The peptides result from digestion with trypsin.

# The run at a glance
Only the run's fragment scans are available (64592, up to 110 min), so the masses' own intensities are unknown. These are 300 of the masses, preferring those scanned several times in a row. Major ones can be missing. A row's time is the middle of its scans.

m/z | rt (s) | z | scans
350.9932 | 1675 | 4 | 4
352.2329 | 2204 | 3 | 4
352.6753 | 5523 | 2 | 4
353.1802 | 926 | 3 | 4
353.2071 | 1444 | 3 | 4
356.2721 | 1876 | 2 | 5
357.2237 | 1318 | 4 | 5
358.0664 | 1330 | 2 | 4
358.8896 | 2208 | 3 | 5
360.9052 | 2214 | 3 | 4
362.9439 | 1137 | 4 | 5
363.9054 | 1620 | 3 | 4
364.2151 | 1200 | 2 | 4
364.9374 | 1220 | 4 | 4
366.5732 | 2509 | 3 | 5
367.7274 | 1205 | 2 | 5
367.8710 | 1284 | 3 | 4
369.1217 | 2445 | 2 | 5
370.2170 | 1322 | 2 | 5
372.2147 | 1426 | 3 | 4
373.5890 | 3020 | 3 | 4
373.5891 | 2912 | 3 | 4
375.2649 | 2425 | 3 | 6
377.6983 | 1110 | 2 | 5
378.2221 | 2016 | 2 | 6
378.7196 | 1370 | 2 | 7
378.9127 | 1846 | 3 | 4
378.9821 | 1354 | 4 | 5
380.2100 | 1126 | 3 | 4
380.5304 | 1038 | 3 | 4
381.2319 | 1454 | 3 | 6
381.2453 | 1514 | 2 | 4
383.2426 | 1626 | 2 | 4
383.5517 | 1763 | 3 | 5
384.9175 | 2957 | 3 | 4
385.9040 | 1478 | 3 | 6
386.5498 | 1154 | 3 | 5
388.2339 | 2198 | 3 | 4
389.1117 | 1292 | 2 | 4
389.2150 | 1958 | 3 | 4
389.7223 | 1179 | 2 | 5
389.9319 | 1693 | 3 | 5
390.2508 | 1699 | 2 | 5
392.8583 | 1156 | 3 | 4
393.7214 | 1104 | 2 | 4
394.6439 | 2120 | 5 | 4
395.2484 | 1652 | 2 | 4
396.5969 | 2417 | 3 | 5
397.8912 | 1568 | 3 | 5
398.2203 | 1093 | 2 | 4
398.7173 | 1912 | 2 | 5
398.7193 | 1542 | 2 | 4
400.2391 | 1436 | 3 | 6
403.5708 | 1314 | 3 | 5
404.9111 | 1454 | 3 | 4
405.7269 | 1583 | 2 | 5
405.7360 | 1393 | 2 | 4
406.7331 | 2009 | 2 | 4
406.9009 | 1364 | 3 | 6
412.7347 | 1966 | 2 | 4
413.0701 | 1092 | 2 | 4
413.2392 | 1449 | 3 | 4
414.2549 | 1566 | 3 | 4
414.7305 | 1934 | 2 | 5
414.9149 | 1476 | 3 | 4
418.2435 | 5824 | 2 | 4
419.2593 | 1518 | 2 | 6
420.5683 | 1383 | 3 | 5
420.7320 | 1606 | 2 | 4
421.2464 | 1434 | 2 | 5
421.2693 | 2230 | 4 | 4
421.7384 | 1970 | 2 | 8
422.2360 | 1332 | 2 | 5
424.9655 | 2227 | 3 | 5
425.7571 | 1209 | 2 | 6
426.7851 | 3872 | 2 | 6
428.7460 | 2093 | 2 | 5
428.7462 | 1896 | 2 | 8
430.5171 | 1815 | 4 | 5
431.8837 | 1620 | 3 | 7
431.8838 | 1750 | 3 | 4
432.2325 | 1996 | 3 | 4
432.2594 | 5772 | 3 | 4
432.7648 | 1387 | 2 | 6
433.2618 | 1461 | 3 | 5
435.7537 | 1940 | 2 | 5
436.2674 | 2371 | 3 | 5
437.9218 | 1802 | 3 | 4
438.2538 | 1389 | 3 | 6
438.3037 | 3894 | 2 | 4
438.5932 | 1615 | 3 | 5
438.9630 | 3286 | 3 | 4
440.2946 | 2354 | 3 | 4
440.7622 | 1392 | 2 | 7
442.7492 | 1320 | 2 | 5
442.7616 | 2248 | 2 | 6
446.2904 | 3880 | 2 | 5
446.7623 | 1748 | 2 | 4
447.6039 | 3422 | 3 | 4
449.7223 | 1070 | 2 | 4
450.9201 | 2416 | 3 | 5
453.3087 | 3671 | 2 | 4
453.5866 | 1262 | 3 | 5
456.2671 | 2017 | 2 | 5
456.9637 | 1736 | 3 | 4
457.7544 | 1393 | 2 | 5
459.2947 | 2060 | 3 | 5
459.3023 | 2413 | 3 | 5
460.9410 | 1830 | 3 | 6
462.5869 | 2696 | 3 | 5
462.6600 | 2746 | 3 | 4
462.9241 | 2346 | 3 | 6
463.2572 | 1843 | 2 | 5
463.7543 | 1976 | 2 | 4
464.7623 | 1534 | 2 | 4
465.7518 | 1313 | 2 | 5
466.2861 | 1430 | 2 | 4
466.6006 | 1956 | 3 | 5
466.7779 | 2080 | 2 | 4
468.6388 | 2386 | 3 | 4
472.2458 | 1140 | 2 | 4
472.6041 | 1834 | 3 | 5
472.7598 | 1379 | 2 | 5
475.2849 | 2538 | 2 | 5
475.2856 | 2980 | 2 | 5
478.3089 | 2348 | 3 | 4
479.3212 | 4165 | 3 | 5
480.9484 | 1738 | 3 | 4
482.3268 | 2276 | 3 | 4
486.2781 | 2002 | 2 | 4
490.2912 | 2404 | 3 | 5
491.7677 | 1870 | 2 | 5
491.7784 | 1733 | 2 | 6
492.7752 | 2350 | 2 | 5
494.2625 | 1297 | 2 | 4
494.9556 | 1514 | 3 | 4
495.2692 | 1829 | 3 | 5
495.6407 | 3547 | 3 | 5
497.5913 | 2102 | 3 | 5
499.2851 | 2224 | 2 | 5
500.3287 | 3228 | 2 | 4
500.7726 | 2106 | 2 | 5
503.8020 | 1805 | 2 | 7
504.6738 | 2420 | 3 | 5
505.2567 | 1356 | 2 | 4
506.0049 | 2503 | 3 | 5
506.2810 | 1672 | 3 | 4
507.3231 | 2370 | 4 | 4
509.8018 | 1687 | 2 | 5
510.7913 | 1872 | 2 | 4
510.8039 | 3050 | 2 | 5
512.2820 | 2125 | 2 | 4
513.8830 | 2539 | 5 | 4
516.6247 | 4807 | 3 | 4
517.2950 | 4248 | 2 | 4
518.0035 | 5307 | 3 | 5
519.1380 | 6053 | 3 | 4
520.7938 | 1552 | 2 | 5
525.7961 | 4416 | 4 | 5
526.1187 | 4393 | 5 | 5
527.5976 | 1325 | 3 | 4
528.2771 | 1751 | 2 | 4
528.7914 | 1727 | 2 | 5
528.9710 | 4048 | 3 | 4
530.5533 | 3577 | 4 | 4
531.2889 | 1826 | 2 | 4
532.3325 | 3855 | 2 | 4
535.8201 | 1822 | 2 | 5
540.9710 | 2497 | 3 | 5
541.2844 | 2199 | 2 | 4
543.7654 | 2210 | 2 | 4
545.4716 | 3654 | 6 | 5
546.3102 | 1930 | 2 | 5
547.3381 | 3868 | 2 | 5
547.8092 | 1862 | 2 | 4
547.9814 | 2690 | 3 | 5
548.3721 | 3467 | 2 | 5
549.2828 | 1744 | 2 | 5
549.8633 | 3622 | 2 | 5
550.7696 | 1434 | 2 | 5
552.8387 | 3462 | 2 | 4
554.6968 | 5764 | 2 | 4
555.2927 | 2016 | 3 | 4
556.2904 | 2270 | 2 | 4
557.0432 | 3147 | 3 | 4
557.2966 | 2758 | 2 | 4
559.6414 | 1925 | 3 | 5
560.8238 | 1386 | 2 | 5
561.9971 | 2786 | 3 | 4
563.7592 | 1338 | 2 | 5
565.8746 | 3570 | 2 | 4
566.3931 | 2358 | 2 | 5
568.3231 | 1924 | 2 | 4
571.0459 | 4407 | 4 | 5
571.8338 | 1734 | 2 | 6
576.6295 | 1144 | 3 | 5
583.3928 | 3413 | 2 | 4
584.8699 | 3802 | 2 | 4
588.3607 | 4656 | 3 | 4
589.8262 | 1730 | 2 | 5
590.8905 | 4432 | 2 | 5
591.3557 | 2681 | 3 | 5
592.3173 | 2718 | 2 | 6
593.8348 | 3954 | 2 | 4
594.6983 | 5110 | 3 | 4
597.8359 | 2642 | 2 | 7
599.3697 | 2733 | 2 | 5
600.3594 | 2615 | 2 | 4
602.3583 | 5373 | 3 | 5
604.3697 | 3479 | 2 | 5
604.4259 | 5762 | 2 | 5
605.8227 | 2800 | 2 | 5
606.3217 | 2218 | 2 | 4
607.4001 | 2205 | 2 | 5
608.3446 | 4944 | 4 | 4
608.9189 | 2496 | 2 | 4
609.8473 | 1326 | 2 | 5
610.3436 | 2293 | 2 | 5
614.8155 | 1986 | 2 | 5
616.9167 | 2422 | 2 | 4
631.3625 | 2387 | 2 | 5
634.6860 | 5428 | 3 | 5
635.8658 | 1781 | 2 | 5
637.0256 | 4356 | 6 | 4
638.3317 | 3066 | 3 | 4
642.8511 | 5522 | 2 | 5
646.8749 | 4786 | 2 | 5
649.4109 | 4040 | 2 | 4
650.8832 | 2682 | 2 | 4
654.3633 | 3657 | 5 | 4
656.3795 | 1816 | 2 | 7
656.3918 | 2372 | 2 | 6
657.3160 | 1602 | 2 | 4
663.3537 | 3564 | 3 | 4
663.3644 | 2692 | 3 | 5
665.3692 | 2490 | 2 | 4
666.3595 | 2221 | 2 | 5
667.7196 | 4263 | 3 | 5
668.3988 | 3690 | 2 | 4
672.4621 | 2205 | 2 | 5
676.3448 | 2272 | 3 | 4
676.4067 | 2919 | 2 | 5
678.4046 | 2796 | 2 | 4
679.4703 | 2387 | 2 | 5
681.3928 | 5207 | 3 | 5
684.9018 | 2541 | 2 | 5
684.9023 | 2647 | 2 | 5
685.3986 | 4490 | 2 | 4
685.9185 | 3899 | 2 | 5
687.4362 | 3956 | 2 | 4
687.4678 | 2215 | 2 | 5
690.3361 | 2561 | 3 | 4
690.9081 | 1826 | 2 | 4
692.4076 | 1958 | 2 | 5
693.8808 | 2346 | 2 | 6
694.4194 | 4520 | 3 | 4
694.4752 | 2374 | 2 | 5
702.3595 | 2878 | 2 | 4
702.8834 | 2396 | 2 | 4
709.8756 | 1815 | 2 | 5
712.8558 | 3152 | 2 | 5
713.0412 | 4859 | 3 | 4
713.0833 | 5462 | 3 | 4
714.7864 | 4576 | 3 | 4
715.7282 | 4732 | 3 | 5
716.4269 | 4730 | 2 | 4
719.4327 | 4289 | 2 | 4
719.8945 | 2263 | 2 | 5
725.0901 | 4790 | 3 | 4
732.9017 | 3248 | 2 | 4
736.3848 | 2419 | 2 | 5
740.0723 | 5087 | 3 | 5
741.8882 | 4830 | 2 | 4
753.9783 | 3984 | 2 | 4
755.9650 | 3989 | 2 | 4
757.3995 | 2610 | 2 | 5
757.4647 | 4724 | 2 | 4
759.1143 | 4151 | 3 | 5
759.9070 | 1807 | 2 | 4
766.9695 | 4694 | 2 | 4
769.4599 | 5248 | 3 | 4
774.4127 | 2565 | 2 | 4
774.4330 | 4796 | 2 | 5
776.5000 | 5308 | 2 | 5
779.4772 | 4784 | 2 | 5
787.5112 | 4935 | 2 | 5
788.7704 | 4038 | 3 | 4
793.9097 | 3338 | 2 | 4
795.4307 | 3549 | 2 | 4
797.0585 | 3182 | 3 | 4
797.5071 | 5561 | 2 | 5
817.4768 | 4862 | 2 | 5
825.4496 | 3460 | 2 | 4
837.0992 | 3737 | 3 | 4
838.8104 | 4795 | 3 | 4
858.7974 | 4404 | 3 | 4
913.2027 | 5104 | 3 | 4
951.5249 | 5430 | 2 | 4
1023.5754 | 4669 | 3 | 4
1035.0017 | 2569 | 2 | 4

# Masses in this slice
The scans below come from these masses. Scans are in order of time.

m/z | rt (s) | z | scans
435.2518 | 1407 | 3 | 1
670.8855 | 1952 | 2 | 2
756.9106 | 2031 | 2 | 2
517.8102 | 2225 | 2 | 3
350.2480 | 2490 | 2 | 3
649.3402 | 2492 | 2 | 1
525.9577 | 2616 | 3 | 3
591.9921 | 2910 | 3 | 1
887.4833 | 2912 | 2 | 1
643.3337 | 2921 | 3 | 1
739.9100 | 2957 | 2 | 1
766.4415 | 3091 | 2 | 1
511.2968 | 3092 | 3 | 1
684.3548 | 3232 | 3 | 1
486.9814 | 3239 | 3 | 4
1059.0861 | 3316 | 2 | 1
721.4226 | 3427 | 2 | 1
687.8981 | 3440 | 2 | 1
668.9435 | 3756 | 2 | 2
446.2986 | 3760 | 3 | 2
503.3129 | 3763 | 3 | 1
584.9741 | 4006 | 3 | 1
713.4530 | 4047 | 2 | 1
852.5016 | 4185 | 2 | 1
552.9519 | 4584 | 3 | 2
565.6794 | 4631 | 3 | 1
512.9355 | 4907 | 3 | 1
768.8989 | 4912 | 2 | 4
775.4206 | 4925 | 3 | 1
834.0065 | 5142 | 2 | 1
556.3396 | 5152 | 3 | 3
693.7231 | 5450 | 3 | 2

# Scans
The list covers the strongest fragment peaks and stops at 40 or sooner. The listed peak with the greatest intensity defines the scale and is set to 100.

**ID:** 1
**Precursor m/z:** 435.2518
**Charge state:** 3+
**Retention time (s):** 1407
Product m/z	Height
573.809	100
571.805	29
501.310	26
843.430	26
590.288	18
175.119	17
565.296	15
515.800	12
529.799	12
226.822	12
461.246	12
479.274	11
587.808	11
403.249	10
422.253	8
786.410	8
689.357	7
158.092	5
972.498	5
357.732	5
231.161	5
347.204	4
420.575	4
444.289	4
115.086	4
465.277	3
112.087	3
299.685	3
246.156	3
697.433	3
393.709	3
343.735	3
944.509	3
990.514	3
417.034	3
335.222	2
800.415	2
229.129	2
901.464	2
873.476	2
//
Peptide call: (tmtpro)-RGPVENTAR - 99%
Interpreted peaks: 175.119 [y1], 246.156 [y2], 347.204 [y3], 461.246 [y4], 590.288 [y5], 689.357 [y6], 786.410 [y7], 393.709 [y7++], 843.430 [y8], 231.161 [b1++], 357.732 [b4++], 422.253 [b5++], 479.274 [b6++], 529.799 [b7++], 158.092 [y1-NH3], 229.129 [y2-NH3], 501.310 [b2-NH3], 299.685 [b3-NH3++], 697.433 [b4-NH3], 112.087 [Imm-R-NH3]

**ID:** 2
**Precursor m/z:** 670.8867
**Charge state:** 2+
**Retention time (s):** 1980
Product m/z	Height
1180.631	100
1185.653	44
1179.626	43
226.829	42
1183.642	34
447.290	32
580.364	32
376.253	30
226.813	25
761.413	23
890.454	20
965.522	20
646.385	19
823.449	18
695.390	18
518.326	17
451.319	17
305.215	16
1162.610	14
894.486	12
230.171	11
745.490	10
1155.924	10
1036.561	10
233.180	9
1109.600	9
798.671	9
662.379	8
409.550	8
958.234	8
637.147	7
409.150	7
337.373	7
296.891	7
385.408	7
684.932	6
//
Peptide call: (tmtpro)-AAGADAEK(tmtpro) - 20%; (tmtpro)-AAGAADEK(tmtpro) - 15%; (tmtpro)-AAAGDAEK(tmtpro) - 10%; something unlisted - 55%
The peaks leave doubt about the order of one residue pair.
Interpreted peaks for the first candidate: 451.319 [y1], 580.364 [y2], 894.486 [y6], 965.522 [y7], 376.253 [b1], 447.290 [b2], 761.413 [b6], 890.454 [b7], 662.379 [prec-NH3++], 305.215 [tag ion]

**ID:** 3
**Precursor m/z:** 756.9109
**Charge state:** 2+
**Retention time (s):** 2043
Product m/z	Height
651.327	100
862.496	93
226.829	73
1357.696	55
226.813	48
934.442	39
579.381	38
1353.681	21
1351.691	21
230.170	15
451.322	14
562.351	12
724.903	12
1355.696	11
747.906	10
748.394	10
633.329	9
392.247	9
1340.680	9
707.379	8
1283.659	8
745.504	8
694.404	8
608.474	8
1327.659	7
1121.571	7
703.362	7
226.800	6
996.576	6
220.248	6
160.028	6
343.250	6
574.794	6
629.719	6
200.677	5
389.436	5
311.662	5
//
Peptide call: (tmtpro)-SSGDPADQK(tmtpro) - 99%
Interpreted peaks: 451.322 [y1], 579.381 [y2], 694.404 [y3], 862.496 [y5], 1121.571 [y8], 392.247 [b1], 651.327 [b4], 748.394 [b5], 934.442 [b7], 562.351 [y2-NH3], 747.906 [prec-H2O++]

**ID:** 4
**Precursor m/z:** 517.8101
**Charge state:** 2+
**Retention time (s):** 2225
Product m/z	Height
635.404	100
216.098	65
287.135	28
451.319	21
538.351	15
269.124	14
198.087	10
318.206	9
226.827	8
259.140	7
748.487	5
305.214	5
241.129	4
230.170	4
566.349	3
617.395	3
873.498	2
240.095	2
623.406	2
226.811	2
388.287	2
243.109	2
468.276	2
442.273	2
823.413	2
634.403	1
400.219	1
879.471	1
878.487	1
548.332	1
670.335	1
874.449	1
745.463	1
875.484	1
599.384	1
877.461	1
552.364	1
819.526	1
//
Peptide call: NTAIPSK(tmtpro) - 99%
Interpreted peaks: 451.319 [y1], 538.351 [y2], 635.404 [y3], 748.487 [y4], 819.526 [y5], 216.098 [b2], 287.135 [b3], 400.219 [b4], 617.395 [y3-H2O], 198.087 [b2-H2O], 269.124 [b3-H2O], 259.140 [a3], 305.214 [tag ion]

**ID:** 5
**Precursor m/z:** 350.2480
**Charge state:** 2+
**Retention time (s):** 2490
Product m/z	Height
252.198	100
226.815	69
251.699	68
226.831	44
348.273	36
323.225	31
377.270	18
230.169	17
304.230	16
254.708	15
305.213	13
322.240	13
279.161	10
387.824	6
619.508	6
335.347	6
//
Peptide call: unknown

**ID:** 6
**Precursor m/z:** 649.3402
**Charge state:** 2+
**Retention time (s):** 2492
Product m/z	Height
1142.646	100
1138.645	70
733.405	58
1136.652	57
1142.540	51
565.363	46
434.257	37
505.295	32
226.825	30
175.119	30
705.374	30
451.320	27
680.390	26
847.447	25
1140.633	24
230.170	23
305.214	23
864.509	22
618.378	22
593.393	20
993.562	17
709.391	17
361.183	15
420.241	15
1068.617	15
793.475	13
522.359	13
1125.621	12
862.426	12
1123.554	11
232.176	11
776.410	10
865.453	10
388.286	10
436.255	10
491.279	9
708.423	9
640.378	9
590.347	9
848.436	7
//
Peptide call: (tmtpro)-MATTVEADR - 90%
Interpreted peaks: 175.119 [y1], 361.183 [y3], 862.426 [y8], 436.255 [b1], 709.391 [b4], 1123.554 [b8], 305.214 [tag ion]

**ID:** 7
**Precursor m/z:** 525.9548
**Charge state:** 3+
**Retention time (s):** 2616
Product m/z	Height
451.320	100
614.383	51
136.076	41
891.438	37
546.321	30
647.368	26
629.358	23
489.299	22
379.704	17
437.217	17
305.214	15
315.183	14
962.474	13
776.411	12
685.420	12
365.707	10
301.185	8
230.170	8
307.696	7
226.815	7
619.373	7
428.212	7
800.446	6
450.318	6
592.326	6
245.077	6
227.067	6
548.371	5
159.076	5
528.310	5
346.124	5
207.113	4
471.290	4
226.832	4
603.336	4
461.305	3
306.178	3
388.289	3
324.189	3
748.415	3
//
Peptide call: (tmtpro)-PSGTEDAYK(tmtpro) - 99%
Interpreted peaks: 451.320 [y1], 614.383 [y2], 307.696 [y2++], 685.420 [y3], 800.446 [y4], 489.299 [b2], 546.321 [b3], 647.368 [b4], 776.411 [b5], 891.438 [b6], 962.474 [b7], 471.290 [b2-H2O], 528.310 [b3-H2O], 629.358 [b4-H2O], 461.305 [a2], 619.373 [a4], 748.415 [a5], 159.076 [internal-GT], 227.067 [internal-ED-H2O], 245.077 [internal-ED], 346.124 [internal-TED], 136.076 [Imm-Y], 305.214 [tag ion]

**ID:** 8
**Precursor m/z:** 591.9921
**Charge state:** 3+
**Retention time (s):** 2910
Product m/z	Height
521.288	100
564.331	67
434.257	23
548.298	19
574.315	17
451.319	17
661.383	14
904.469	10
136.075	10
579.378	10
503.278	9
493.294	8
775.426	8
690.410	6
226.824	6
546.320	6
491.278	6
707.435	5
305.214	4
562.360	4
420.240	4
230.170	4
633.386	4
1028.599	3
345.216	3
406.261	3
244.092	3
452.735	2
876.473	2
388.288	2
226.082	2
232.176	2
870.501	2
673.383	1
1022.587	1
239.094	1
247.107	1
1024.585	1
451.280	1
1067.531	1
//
Peptide call: (tmtpro)-DAGLNEYQQK(tmtpro) - 99%
Interpreted peaks: 451.319 [y1], 579.378 [y2], 707.435 [y3], 870.501 [y4], 420.240 [b1], 491.278 [b2], 548.298 [b3], 661.383 [b4], 775.426 [b5], 904.469 [b6], 1067.531 [b7], 690.410 [y3-NH3], 633.386 [a4], 876.473 [a6], 136.075 [Imm-Y], 305.214 [tag ion]

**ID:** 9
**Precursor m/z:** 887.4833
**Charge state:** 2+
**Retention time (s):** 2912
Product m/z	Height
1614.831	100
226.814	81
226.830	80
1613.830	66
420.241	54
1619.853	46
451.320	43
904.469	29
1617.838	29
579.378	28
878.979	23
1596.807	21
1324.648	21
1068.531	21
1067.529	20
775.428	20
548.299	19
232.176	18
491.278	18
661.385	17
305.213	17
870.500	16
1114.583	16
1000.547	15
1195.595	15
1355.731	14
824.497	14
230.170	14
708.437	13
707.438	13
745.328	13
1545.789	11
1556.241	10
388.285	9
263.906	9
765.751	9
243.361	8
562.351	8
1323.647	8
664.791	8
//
Same neutral mass as scan 8, at another charge and at about the same time. Recurring here: that scan's b4, b5, b6, b7, y1, y2, y3 and y4.
Peptide call: (tmtpro)-DAGLNEYQQK(tmtpro) - 99%
Interpreted peaks: 451.320 [y1], 579.378 [y2], 707.438 [y3], 870.500 [y4], 420.241 [b1], 491.278 [b2], 548.299 [b3], 661.385 [b4], 775.428 [b5], 904.469 [b6], 1067.529 [b7], 1195.595 [b8], 1323.647 [b9], 562.351 [y2-NH3], 878.979 [prec-NH3++], 305.213 [tag ion], 1068.531 [b7 13C]

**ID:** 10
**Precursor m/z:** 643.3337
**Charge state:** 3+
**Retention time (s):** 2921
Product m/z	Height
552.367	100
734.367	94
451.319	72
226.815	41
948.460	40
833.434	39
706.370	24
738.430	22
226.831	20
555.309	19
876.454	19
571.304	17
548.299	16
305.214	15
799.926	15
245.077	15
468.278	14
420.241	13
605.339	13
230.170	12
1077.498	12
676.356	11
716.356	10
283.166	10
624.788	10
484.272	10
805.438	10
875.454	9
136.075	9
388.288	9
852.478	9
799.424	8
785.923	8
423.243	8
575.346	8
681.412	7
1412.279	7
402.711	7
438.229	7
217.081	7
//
Peptide call: (tmtpro)-DQQQAISTM(ox)PGIYR - 90%
Interpreted peaks: 605.339 [y5], 420.241 [b1], 548.299 [b2], 676.356 [b3], 875.454 [b5], 876.454 [y8-CH4SO], 136.075 [Imm-Y], 305.214 [tag ion]

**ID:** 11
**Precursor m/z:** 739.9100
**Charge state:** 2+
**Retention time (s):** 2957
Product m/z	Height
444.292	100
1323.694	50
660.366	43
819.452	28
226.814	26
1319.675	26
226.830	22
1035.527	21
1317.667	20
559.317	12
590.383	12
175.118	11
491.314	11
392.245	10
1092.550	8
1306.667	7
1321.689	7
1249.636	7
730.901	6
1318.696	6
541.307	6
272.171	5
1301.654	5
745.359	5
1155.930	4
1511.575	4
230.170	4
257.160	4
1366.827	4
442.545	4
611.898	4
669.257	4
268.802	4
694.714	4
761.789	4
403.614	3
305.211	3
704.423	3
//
Peptide call: (tmtpro)-SVVNDTDGIVR - 99%
Interpreted peaks: 175.118 [y1], 444.292 [y4], 559.317 [y5], 660.366 [y6], 392.245 [b1], 491.314 [b2], 590.383 [b3], 704.423 [b4], 819.452 [b5], 1035.527 [b7], 1092.550 [b8], 257.160 [y2-NH3], 541.307 [y5-H2O], 730.901 [prec-H2O++], 305.211 [tag ion]

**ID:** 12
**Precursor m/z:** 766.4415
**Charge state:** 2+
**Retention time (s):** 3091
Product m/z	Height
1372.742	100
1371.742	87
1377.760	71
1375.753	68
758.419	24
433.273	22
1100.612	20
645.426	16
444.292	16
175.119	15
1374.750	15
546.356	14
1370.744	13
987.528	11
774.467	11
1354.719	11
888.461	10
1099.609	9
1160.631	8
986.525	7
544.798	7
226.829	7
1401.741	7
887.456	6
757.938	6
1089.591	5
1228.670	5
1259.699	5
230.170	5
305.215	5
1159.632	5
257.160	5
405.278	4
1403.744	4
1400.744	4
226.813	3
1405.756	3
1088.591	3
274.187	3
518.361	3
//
Peptide call: (tmtpro)-QLVEGQEAVVR - 99%
Interpreted peaks: 175.119 [y1], 274.187 [y2], 444.292 [y4], 758.419 [y7], 887.456 [y8], 986.525 [y9], 1099.609 [y10], 433.273 [b1], 546.356 [b2], 645.426 [b3], 774.467 [b4], 1088.591 [b7], 1159.632 [b8], 257.160 [y2-NH3], 405.278 [a1], 518.361 [a2], 305.215 [tag ion]

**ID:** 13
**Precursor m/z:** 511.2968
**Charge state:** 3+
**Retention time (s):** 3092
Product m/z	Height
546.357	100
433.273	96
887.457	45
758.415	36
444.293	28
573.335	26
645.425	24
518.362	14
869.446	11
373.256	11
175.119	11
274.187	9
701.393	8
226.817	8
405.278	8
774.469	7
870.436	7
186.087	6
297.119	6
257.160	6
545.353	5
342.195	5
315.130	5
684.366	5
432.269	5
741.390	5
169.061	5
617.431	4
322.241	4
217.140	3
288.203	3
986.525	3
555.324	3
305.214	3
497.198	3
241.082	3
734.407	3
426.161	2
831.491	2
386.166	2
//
Same neutral mass as scan 12, at another charge and at about the same time. Recurring here: scan 12's b3, b4, y1, y2, y4, y7, y8 and y9.
Peptide call: (tmtpro)-QLVEGQEAVVR - 99%
Interpreted peaks: 175.119 [y1], 274.187 [y2], 373.256 [y3], 444.293 [y4], 573.335 [y5], 701.393 [y6], 758.415 [y7], 887.457 [y8], 986.525 [y9], 433.273 [b1], 546.357 [b2], 645.425 [b3], 774.469 [b4], 831.491 [b5], 257.160 [y2-NH3], 555.324 [y5-H2O], 684.366 [y6-NH3], 342.195 [y6-H2O++], 741.390 [y7-NH3], 869.446 [y8-H2O], 870.436 [y8-NH3], 405.278 [a1], 518.362 [a2], 617.431 [a3], 186.087 [internal-GQ], 297.119 [internal-EGQ-H2O], 315.130 [internal-EGQ], 386.166 [internal-GQEA], 305.214 [tag ion]

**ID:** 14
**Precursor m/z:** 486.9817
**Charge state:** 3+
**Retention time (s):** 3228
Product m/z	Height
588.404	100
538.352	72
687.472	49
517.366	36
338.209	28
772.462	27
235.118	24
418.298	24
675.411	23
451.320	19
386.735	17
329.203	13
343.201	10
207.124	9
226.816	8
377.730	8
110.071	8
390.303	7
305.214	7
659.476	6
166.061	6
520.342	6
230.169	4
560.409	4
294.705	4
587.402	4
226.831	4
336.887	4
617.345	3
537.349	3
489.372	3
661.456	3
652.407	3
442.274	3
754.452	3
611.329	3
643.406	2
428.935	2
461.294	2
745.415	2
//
Peptide call: (tmtpro)-LVAVPHSK(tmtpro) - 99%
Interpreted peaks: 451.320 [y1], 538.352 [y2], 675.411 [y3], 338.209 [y3++], 772.462 [y4], 386.735 [y4++], 418.298 [b1], 517.366 [b2], 588.404 [b3], 687.472 [b4], 461.294 [b6++], 520.342 [y2-H2O], 329.203 [y3-H2O++], 754.452 [y4-H2O], 377.730 [y4-H2O++], 390.303 [a1], 489.372 [a2], 560.409 [a3], 659.476 [a4], 207.124 [internal-PH-CO], 235.118 [internal-PH], 110.071 [Imm-H], 305.214 [tag ion]

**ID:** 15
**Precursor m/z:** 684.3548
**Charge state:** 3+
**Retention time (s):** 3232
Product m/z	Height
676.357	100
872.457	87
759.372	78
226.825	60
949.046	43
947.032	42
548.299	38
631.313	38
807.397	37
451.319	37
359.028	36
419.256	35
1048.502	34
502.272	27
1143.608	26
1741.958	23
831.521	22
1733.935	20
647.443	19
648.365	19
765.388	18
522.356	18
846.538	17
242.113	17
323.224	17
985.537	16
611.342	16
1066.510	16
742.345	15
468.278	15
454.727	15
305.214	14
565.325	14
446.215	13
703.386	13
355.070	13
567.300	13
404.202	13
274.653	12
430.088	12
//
Peptide call: (tmtpro)-NEQMTGTILQEQQAR - 99%
Interpreted peaks: 502.272 [y4], 631.313 [y5], 759.372 [y6], 872.457 [y7], 985.537 [y8], 1143.608 [y10], 419.256 [b1], 548.299 [b2], 676.357 [b3], 807.397 [b4], 1066.510 [b7], 742.345 [y6-NH3], 1048.502 [b7-H2O], 648.365 [a3], 305.214 [tag ion]

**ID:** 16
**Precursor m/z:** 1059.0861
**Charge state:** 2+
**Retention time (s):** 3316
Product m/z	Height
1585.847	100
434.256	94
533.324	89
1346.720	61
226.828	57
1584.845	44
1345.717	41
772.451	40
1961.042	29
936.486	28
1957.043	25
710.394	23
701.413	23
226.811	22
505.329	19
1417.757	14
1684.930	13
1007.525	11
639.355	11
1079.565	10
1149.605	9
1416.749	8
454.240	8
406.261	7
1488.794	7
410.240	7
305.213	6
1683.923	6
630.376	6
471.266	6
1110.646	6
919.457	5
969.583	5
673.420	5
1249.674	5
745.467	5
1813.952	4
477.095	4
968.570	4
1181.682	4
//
Peptide call: (tmtpro)-EVPAAPVAAAPEAPAPQAR - 99%
Interpreted peaks: 471.266 [y4], 639.355 [y6], 710.394 [y7], 936.486 [y9], 1007.525 [y10], 1149.605 [y12], 1345.717 [y14], 1416.749 [y15], 1584.845 [y17], 1683.923 [y18], 434.256 [b1], 533.324 [b2], 630.376 [b3], 701.413 [b4], 772.451 [b5], 968.570 [b7], 1110.646 [b9], 1181.682 [b10], 454.240 [y4-NH3], 919.457 [y9-NH3], 406.261 [a1], 505.329 [a2], 673.420 [a4], 410.240 [internal-PVAAA], 305.213 [tag ion], 1346.720 [y14 13C], 1417.757 [y15 13C]

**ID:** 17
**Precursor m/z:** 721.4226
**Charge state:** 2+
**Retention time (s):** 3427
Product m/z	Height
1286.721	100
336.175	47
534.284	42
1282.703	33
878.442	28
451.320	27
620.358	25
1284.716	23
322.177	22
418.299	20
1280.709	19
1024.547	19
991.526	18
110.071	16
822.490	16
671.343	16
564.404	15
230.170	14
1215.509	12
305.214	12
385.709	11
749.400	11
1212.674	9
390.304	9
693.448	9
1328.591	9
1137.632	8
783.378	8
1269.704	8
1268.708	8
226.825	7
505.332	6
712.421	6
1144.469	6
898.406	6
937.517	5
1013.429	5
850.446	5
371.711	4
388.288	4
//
Peptide call: (tmtpro)-LSDEELK(tmtpro) - 99%
Interpreted peaks: 451.320 [y1], 564.404 [y2], 693.448 [y3], 822.490 [y4], 937.517 [y5], 1024.547 [y6], 418.299 [b1], 505.332 [b2], 620.358 [b3], 749.400 [b4], 878.442 [b5], 991.526 [b6], 390.304 [a1], 850.446 [a5], 712.421 [prec-H2O++], 305.214 [tag ion]

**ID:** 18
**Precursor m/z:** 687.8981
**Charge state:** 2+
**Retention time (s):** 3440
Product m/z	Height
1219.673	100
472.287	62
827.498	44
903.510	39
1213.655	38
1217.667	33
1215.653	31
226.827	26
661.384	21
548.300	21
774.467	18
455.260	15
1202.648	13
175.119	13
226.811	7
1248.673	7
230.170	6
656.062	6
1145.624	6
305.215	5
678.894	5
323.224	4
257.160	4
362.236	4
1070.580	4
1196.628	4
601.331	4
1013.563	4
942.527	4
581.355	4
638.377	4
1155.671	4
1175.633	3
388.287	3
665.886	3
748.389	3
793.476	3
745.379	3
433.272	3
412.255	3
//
Peptide call: (tmtpro)-GADLIEPTVR - 99%
Interpreted peaks: 175.119 [y1], 472.287 [y4], 601.331 [y5], 827.498 [y7], 942.527 [y8], 1013.563 [y9], 362.236 [b1], 433.272 [b2], 548.300 [b3], 661.384 [b4], 774.467 [b5], 903.510 [b6], 257.160 [y2-NH3], 455.260 [y4-NH3], 678.894 [prec-H2O++], 305.215 [tag ion]

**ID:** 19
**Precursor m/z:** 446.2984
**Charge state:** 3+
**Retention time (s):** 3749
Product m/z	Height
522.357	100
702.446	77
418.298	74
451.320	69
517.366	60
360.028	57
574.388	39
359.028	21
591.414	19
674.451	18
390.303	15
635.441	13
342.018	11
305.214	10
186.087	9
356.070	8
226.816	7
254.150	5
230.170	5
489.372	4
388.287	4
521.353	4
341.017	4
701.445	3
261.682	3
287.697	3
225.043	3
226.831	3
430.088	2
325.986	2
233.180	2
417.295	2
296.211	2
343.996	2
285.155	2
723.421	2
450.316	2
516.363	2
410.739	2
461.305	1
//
Peptide call: (tmtpro)-LVGQIAK(tmtpro) - 98%
Interpreted peaks: 451.320 [y1], 522.357 [y2], 261.682 [y2++], 635.441 [y3], 418.298 [b1], 517.366 [b2], 574.388 [b3], 702.446 [b4], 390.303 [a1], 489.372 [a2], 674.451 [a4], 186.087 [internal-GQ], 285.155 [internal-VGQ], 305.214 [tag ion]

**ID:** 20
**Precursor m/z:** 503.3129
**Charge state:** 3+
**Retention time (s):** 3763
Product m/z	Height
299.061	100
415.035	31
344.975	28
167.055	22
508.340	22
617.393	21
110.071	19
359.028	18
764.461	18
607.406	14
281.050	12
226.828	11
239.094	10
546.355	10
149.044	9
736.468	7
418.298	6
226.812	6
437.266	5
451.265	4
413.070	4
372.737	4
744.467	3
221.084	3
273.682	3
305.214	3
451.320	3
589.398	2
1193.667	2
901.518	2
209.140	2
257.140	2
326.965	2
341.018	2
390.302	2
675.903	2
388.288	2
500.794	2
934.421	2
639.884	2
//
Peptide call: (tmtpro)-LQAFHVGK(tmtpro) - 99%
Interpreted peaks: 451.320 [y1], 508.340 [y2], 607.406 [y3], 744.467 [y4], 372.737 [y4++], 418.298 [b1], 546.355 [b2], 617.393 [b3], 764.461 [b4], 901.518 [b5], 451.265 [b5++], 500.794 [b6++], 390.302 [a1], 589.398 [a3], 736.468 [a4], 110.071 [Imm-H], 305.214 [tag ion]

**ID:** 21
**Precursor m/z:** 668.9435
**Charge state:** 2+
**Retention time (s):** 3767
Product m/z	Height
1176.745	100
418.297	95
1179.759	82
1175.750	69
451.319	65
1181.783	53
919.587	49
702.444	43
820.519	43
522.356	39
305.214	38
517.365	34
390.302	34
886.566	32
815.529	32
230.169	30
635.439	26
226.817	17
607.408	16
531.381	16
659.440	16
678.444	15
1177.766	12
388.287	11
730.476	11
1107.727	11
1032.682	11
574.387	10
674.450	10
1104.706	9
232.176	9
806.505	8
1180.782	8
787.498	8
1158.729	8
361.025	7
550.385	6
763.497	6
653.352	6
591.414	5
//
Same neutral mass as scan 19, at another charge and at about the same time. Shared peaks include that scan's b1, b2, b3, b4, y1, y2 and y3.
Peptide call: (tmtpro)-LVGQIAK(tmtpro) - 99%
Interpreted peaks: 451.319 [y1], 522.356 [y2], 635.439 [y3], 763.497 [y4], 820.519 [y5], 919.587 [y6], 418.297 [b1], 517.365 [b2], 574.387 [b3], 702.444 [b4], 815.529 [b5], 886.566 [b6], 390.302 [a1], 674.450 [a4], 305.214 [tag ion]

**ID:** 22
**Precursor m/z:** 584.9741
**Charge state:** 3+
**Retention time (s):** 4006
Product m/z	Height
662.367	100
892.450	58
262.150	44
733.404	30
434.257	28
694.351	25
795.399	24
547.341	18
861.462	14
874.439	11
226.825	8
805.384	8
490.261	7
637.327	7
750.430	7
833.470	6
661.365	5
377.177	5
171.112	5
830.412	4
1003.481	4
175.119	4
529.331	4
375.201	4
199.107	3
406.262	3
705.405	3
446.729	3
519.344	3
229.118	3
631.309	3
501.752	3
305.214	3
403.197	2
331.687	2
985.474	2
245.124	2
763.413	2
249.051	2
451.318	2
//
Peptide call: (tmtpro)-ELDAQPTGFLDSR - 99%
Interpreted peaks: 175.119 [y1], 262.150 [y2], 377.177 [y3], 490.261 [y4], 637.327 [y5], 694.351 [y6], 795.399 [y7], 892.450 [y8], 446.729 [y8++], 434.257 [b1], 547.341 [b2], 662.367 [b3], 733.404 [b4], 861.462 [b5], 245.124 [y2-NH3], 874.439 [y8-H2O], 1003.481 [y9-NH3], 501.752 [y9-H2O++], 529.331 [b2-H2O], 406.262 [a1], 519.344 [a2], 705.405 [a4], 833.470 [a5], 171.112 [internal-PT-CO], 199.107 [internal-PT], 229.118 [internal-LD], 403.197 [internal-PTGF], 631.309 [internal-PTGFLD], 305.214 [tag ion]

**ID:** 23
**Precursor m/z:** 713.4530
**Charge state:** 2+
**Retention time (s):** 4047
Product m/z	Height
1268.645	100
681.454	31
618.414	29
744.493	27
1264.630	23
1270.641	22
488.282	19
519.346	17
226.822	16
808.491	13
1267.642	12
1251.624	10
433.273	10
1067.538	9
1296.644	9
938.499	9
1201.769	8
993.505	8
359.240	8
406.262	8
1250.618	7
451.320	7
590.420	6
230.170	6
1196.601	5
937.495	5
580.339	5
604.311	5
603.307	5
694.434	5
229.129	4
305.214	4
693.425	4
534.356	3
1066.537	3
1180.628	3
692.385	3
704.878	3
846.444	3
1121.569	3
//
Peptide call: (tmtpro)-TLVPLM(ox)K(tmtpro) - 90%
Interpreted peaks: 451.320 [y1], 808.491 [y4], 406.262 [b1], 519.346 [b2], 618.414 [b3], 534.356 [y2-CH4SO], 744.493 [y4-CH4SO], 590.420 [a3], 681.454 [prec-CH4SO++], 305.214 [tag ion]
Apparently also in the isolation window: (tmtpro)-QFLEDELAR (2+), giving 359.240 [y3], 488.282 [y4], 580.339 [b2], 603.307 [y5], 693.425 [b3], 937.495 [b5], 1066.537 [b6]

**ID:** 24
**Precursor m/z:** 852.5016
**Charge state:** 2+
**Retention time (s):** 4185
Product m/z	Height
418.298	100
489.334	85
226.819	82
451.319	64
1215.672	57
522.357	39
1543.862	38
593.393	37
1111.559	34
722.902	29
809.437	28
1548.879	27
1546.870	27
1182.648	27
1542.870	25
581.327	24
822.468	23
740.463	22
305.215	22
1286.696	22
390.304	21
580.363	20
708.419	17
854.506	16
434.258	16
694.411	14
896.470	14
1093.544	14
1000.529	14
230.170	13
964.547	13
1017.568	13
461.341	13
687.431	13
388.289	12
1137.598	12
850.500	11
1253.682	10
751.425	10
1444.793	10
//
Peptide call: (tmtpro)-LAPTYNFAAK(tmtpro) - 99%
Interpreted peaks: 451.319 [y1], 522.357 [y2], 593.393 [y3], 740.463 [y4], 854.506 [y5], 1017.568 [y6], 1215.672 [y8], 1286.696 [y9], 418.298 [b1], 489.334 [b2], 687.431 [b4], 850.500 [b5], 964.547 [b6], 1182.648 [b8], 1253.682 [b9], 1000.529 [y6-NH3], 390.304 [a1], 461.341 [a2], 305.215 [tag ion]
Apparently also in the isolation window: (tmtpro)-EFIDSSQPPLSEVNQEK(tmtpro) (3+), giving 580.363 [y2], 581.327 [b2], 694.411 [b3], 708.419 [y3], 809.437 [b4], 822.468 [y4], 896.470 [b5], 1111.559 [b7], 1137.598 [y7], 1444.793 [y10]

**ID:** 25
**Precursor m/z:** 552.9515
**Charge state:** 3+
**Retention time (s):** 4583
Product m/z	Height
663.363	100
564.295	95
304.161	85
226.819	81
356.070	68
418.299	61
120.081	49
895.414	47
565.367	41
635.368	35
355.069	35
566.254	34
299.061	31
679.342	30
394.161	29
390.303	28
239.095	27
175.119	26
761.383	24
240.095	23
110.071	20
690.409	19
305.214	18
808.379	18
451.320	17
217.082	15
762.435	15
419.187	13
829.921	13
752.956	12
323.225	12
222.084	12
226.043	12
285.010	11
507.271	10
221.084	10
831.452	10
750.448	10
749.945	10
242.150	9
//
Peptide call: (tmtpro)-DSGVVSELFDER - 99%
Interpreted peaks: 175.119 [y1], 304.161 [y2], 419.187 [y3], 566.254 [y4], 679.342 [y5], 808.379 [y6], 895.414 [y7], 507.271 [b2], 564.295 [b3], 663.363 [b4], 762.435 [b5], 831.452 [b6-H2O], 635.368 [a4], 217.082 [internal-SE], 120.081 [Imm-F], 305.214 [tag ion]

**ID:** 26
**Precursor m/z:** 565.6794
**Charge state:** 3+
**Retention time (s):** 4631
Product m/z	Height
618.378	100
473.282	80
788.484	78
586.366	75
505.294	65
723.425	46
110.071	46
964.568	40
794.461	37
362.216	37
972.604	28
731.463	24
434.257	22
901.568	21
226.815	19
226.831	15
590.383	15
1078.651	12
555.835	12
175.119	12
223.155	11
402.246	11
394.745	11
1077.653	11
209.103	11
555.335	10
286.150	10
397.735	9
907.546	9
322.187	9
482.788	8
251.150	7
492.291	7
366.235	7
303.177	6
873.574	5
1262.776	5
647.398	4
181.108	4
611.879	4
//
Peptide call: (tmtpro)-EALIGLAHIAVQR - 99%
Interpreted peaks: 175.119 [y1], 303.177 [y2], 402.246 [y3], 473.282 [y4], 586.366 [y5], 723.425 [y6], 362.216 [y6++], 794.461 [y7], 397.735 [y7++], 907.546 [y8], 964.568 [y9], 482.788 [y9++], 1077.653 [y10], 434.257 [b1], 505.294 [b2], 618.378 [b3], 731.463 [b4], 788.484 [b5], 901.568 [b6], 972.604 [b7], 555.335 [b8++], 611.879 [b9++], 647.398 [b10++], 286.150 [y2-NH3], 590.383 [a3], 873.574 [a6], 181.108 [internal-AH-CO], 209.103 [internal-AH], 223.155 [internal-HI-CO], 251.150 [internal-HI], 322.187 [internal-LAH], 110.071 [Imm-H], 555.835 [b8++ 13C], 1078.651 [y10 13C]

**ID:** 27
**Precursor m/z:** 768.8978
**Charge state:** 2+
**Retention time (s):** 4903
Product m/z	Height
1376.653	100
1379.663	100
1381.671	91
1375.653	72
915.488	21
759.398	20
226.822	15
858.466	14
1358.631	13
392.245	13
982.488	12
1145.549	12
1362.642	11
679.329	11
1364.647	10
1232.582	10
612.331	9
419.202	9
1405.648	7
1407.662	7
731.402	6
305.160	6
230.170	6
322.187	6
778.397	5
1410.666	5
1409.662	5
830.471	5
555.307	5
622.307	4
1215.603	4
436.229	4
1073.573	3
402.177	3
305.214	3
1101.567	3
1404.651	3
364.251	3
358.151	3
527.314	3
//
Peptide call: (tmtpro)-SYGFVGWNFR - 99%
Interpreted peaks: 322.187 [y2], 436.229 [y3], 622.307 [y4], 679.329 [y5], 778.397 [y6], 982.488 [y8], 1145.549 [y9], 392.245 [b1], 555.307 [b2], 612.331 [b3], 759.398 [b4], 858.466 [b5], 915.488 [b6], 1101.567 [b7], 1215.603 [b8], 305.160 [y2-NH3], 419.202 [y3-NH3], 364.251 [a1], 527.314 [a2], 731.402 [a4], 830.471 [a5], 1073.573 [a7], 358.151 [internal-GWN], 305.214 [tag ion]

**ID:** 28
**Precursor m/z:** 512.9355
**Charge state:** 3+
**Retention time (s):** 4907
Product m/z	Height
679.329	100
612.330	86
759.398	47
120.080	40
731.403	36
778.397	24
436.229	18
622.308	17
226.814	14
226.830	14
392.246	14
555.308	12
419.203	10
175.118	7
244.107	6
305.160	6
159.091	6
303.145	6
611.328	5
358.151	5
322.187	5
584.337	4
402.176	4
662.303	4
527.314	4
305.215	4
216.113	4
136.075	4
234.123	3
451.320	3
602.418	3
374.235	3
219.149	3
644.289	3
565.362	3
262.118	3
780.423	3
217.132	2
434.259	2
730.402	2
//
Same neutral mass as scan 27, at another charge and at about the same time. The peaks in common include scan 27's b2, b3, b4, y2, y3, y4, y5 and y6.
Peptide call: (tmtpro)-SYGFVGWNFR - 99%
Interpreted peaks: 175.118 [y1], 322.187 [y2], 436.229 [y3], 622.308 [y4], 679.329 [y5], 778.397 [y6], 392.246 [b1], 555.308 [b2], 612.330 [b3], 759.398 [b4], 305.160 [y2-NH3], 419.203 [y3-NH3], 303.145 [y4-NH3++], 662.303 [y5-NH3], 527.314 [a2], 584.337 [a3], 731.403 [a4], 216.113 [internal-GW-CO], 234.123 [internal-NF-CO], 244.107 [internal-GW], 262.118 [internal-NF], 358.151 [internal-GWN], 120.080 [Imm-F], 136.075 [Imm-Y], 159.091 [Imm-W], 305.215 [tag ion]

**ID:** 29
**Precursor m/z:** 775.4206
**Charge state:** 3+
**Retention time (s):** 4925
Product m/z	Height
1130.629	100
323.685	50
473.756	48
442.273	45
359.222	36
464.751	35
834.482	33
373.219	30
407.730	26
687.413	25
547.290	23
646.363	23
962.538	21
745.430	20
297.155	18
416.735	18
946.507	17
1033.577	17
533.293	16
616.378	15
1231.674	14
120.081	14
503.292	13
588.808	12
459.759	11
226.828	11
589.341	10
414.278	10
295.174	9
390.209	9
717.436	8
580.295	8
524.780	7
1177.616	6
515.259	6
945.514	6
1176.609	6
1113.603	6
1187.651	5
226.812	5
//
Peptide call: (tmtpro)-HFGVSNFTPAQFALLQSR - 99%
Interpreted peaks: 390.209 [y3], 503.292 [y4], 616.378 [y5], 687.413 [y6], 834.482 [y7], 962.538 [y8], 1033.577 [y9], 1130.629 [y10], 1231.674 [y11], 442.273 [b1], 589.341 [b2], 295.174 [b2++], 646.363 [b3], 323.685 [b3++], 745.430 [b4], 373.219 [b4++], 416.735 [b5++], 946.507 [b6], 473.756 [b6++], 547.290 [b7++], 945.514 [y8-NH3], 1113.603 [y10-NH3], 407.730 [b5-H2O++], 464.751 [b6-H2O++], 1176.609 [b8-H2O], 588.808 [b8-H2O++], 414.278 [a1], 717.436 [a4], 297.155 [internal-PAQ], 515.259 [internal-PAQFA], 120.081 [Imm-F], 1177.616 [b8-H2O 13C]

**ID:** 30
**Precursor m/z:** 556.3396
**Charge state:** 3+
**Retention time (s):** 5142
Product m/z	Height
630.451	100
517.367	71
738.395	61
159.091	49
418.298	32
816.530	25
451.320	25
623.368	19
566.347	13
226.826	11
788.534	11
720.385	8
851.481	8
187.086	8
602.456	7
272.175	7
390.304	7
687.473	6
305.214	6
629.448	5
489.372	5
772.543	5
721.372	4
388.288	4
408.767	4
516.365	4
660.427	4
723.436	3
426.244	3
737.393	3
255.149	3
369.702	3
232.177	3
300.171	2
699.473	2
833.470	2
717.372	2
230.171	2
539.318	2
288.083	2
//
Peptide call: (tmtpro)-LVIWIN(deam)GDK(tmtpro) - 90%
Interpreted peaks: 451.320 [y1], 566.347 [y2], 623.368 [y3], 738.395 [y4], 369.702 [y4++], 851.481 [y5], 426.244 [y5++], 418.298 [b1], 517.367 [b2], 630.451 [b3], 816.530 [b4], 720.385 [y4-H2O], 721.372 [y4-NH3], 833.470 [y5-H2O], 390.304 [a1], 489.372 [a2], 602.456 [a3], 788.534 [a4], 272.175 [internal-IW-CO], 288.083 [internal-N(deam)GD], 300.171 [internal-IW], 159.091 [Imm-W], 305.214 [tag ion]

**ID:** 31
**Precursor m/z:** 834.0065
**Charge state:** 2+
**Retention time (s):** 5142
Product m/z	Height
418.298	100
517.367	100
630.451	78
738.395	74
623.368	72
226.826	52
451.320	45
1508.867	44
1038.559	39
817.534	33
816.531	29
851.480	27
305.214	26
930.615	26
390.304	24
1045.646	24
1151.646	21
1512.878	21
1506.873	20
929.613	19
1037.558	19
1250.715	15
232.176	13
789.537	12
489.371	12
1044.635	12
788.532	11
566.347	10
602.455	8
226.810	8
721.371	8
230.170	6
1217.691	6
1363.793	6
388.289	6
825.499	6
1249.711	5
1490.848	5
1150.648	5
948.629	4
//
Same neutral mass as scan 30, in a different charge state and at about the same time. Shared peaks include scan 30's b2, b3, b4, y1, y2, y3, y4 and y5.
Peptide call: (tmtpro)-LVIWIN(deam)GDK(tmtpro) - 99%
Interpreted peaks: 451.320 [y1], 566.347 [y2], 623.368 [y3], 738.395 [y4], 851.480 [y5], 1037.558 [y6], 1150.648 [y7], 1249.711 [y8], 418.298 [b1], 517.367 [b2], 630.451 [b3], 816.531 [b4], 929.613 [b5], 1044.635 [b6], 721.371 [y4-NH3], 390.304 [a1], 489.371 [a2], 602.455 [a3], 788.532 [a4], 825.499 [prec-NH3++], 305.214 [tag ion]

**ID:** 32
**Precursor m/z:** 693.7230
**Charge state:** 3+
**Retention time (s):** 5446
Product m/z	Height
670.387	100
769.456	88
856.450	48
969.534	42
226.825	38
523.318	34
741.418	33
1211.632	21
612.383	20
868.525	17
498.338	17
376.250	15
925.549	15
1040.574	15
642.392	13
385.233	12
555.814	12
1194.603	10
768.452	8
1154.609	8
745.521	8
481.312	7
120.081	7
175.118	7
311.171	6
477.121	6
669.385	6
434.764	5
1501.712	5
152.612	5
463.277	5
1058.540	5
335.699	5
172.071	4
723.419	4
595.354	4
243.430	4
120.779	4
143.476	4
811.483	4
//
Peptide call: (tmtpro)-AFFVVGNALDENPLIR - 99%
Interpreted peaks: 175.118 [y1], 498.338 [y4], 612.383 [y5], 741.418 [y6], 856.450 [y7], 969.534 [y8], 1040.574 [y9], 1154.609 [y10], 1211.632 [y11], 376.250 [b1], 523.318 [b2], 670.387 [b3], 769.456 [b4], 868.525 [b5], 925.549 [b6], 481.312 [y4-NH3], 595.354 [y5-NH3], 723.419 [y6-H2O], 1194.603 [y11-NH3], 642.392 [a3], 172.071 [internal-GN], 120.081 [Imm-F]

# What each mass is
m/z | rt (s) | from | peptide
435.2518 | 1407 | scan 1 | (tmtpro)-RGPVENTAR
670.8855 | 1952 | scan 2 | (tmtpro)-AAGADAEK(tmtpro) (only a guess)
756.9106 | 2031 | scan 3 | (tmtpro)-SSGDPADQK(tmtpro)
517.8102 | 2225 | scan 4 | NTAIPSK(tmtpro)
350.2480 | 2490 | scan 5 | unlabelled
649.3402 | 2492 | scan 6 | (tmtpro)-MATTVEADR
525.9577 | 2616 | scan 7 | (tmtpro)-PSGTEDAYK(tmtpro)
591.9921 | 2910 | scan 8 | (tmtpro)-DAGLNEYQQK(tmtpro)
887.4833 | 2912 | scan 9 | (tmtpro)-DAGLNEYQQK(tmtpro)
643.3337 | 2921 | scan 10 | (tmtpro)-DQQQAISTM(ox)PGIYR
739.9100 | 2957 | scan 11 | (tmtpro)-SVVNDTDGIVR
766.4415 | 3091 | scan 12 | (tmtpro)-QLVEGQEAVVR
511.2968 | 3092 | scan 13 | (tmtpro)-QLVEGQEAVVR
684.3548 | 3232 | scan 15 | (tmtpro)-NEQMTGTILQEQQAR
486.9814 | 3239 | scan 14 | (tmtpro)-LVAVPHSK(tmtpro)
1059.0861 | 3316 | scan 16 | (tmtpro)-EVPAAPVAAAPEAPAPQAR
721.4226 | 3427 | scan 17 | (tmtpro)-LSDEELK(tmtpro)
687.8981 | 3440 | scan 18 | (tmtpro)-GADLIEPTVR
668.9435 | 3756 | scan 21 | (tmtpro)-LVGQIAK(tmtpro)
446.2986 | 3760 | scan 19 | (tmtpro)-LVGQIAK(tmtpro)
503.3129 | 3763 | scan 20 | (tmtpro)-LQAFHVGK(tmtpro)
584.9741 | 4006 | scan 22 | (tmtpro)-ELDAQPTGFLDSR
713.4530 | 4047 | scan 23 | (tmtpro)-TLVPLM(ox)K(tmtpro)
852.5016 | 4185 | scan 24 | (tmtpro)-LAPTYNFAAK(tmtpro)
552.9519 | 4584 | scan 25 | (tmtpro)-DSGVVSELFDER
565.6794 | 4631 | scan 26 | (tmtpro)-EALIGLAHIAVQR
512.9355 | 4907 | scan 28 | (tmtpro)-SYGFVGWNFR
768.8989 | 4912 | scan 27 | (tmtpro)-SYGFVGWNFR
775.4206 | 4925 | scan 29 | (tmtpro)-HFGVSNFTPAQFALLQSR
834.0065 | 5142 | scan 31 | (tmtpro)-LVIWIN(deam)GDK(tmtpro)
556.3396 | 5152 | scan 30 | (tmtpro)-LVIWIN(deam)GDK(tmtpro)
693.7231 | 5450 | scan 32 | (tmtpro)-AFFVVGNALDENPLIR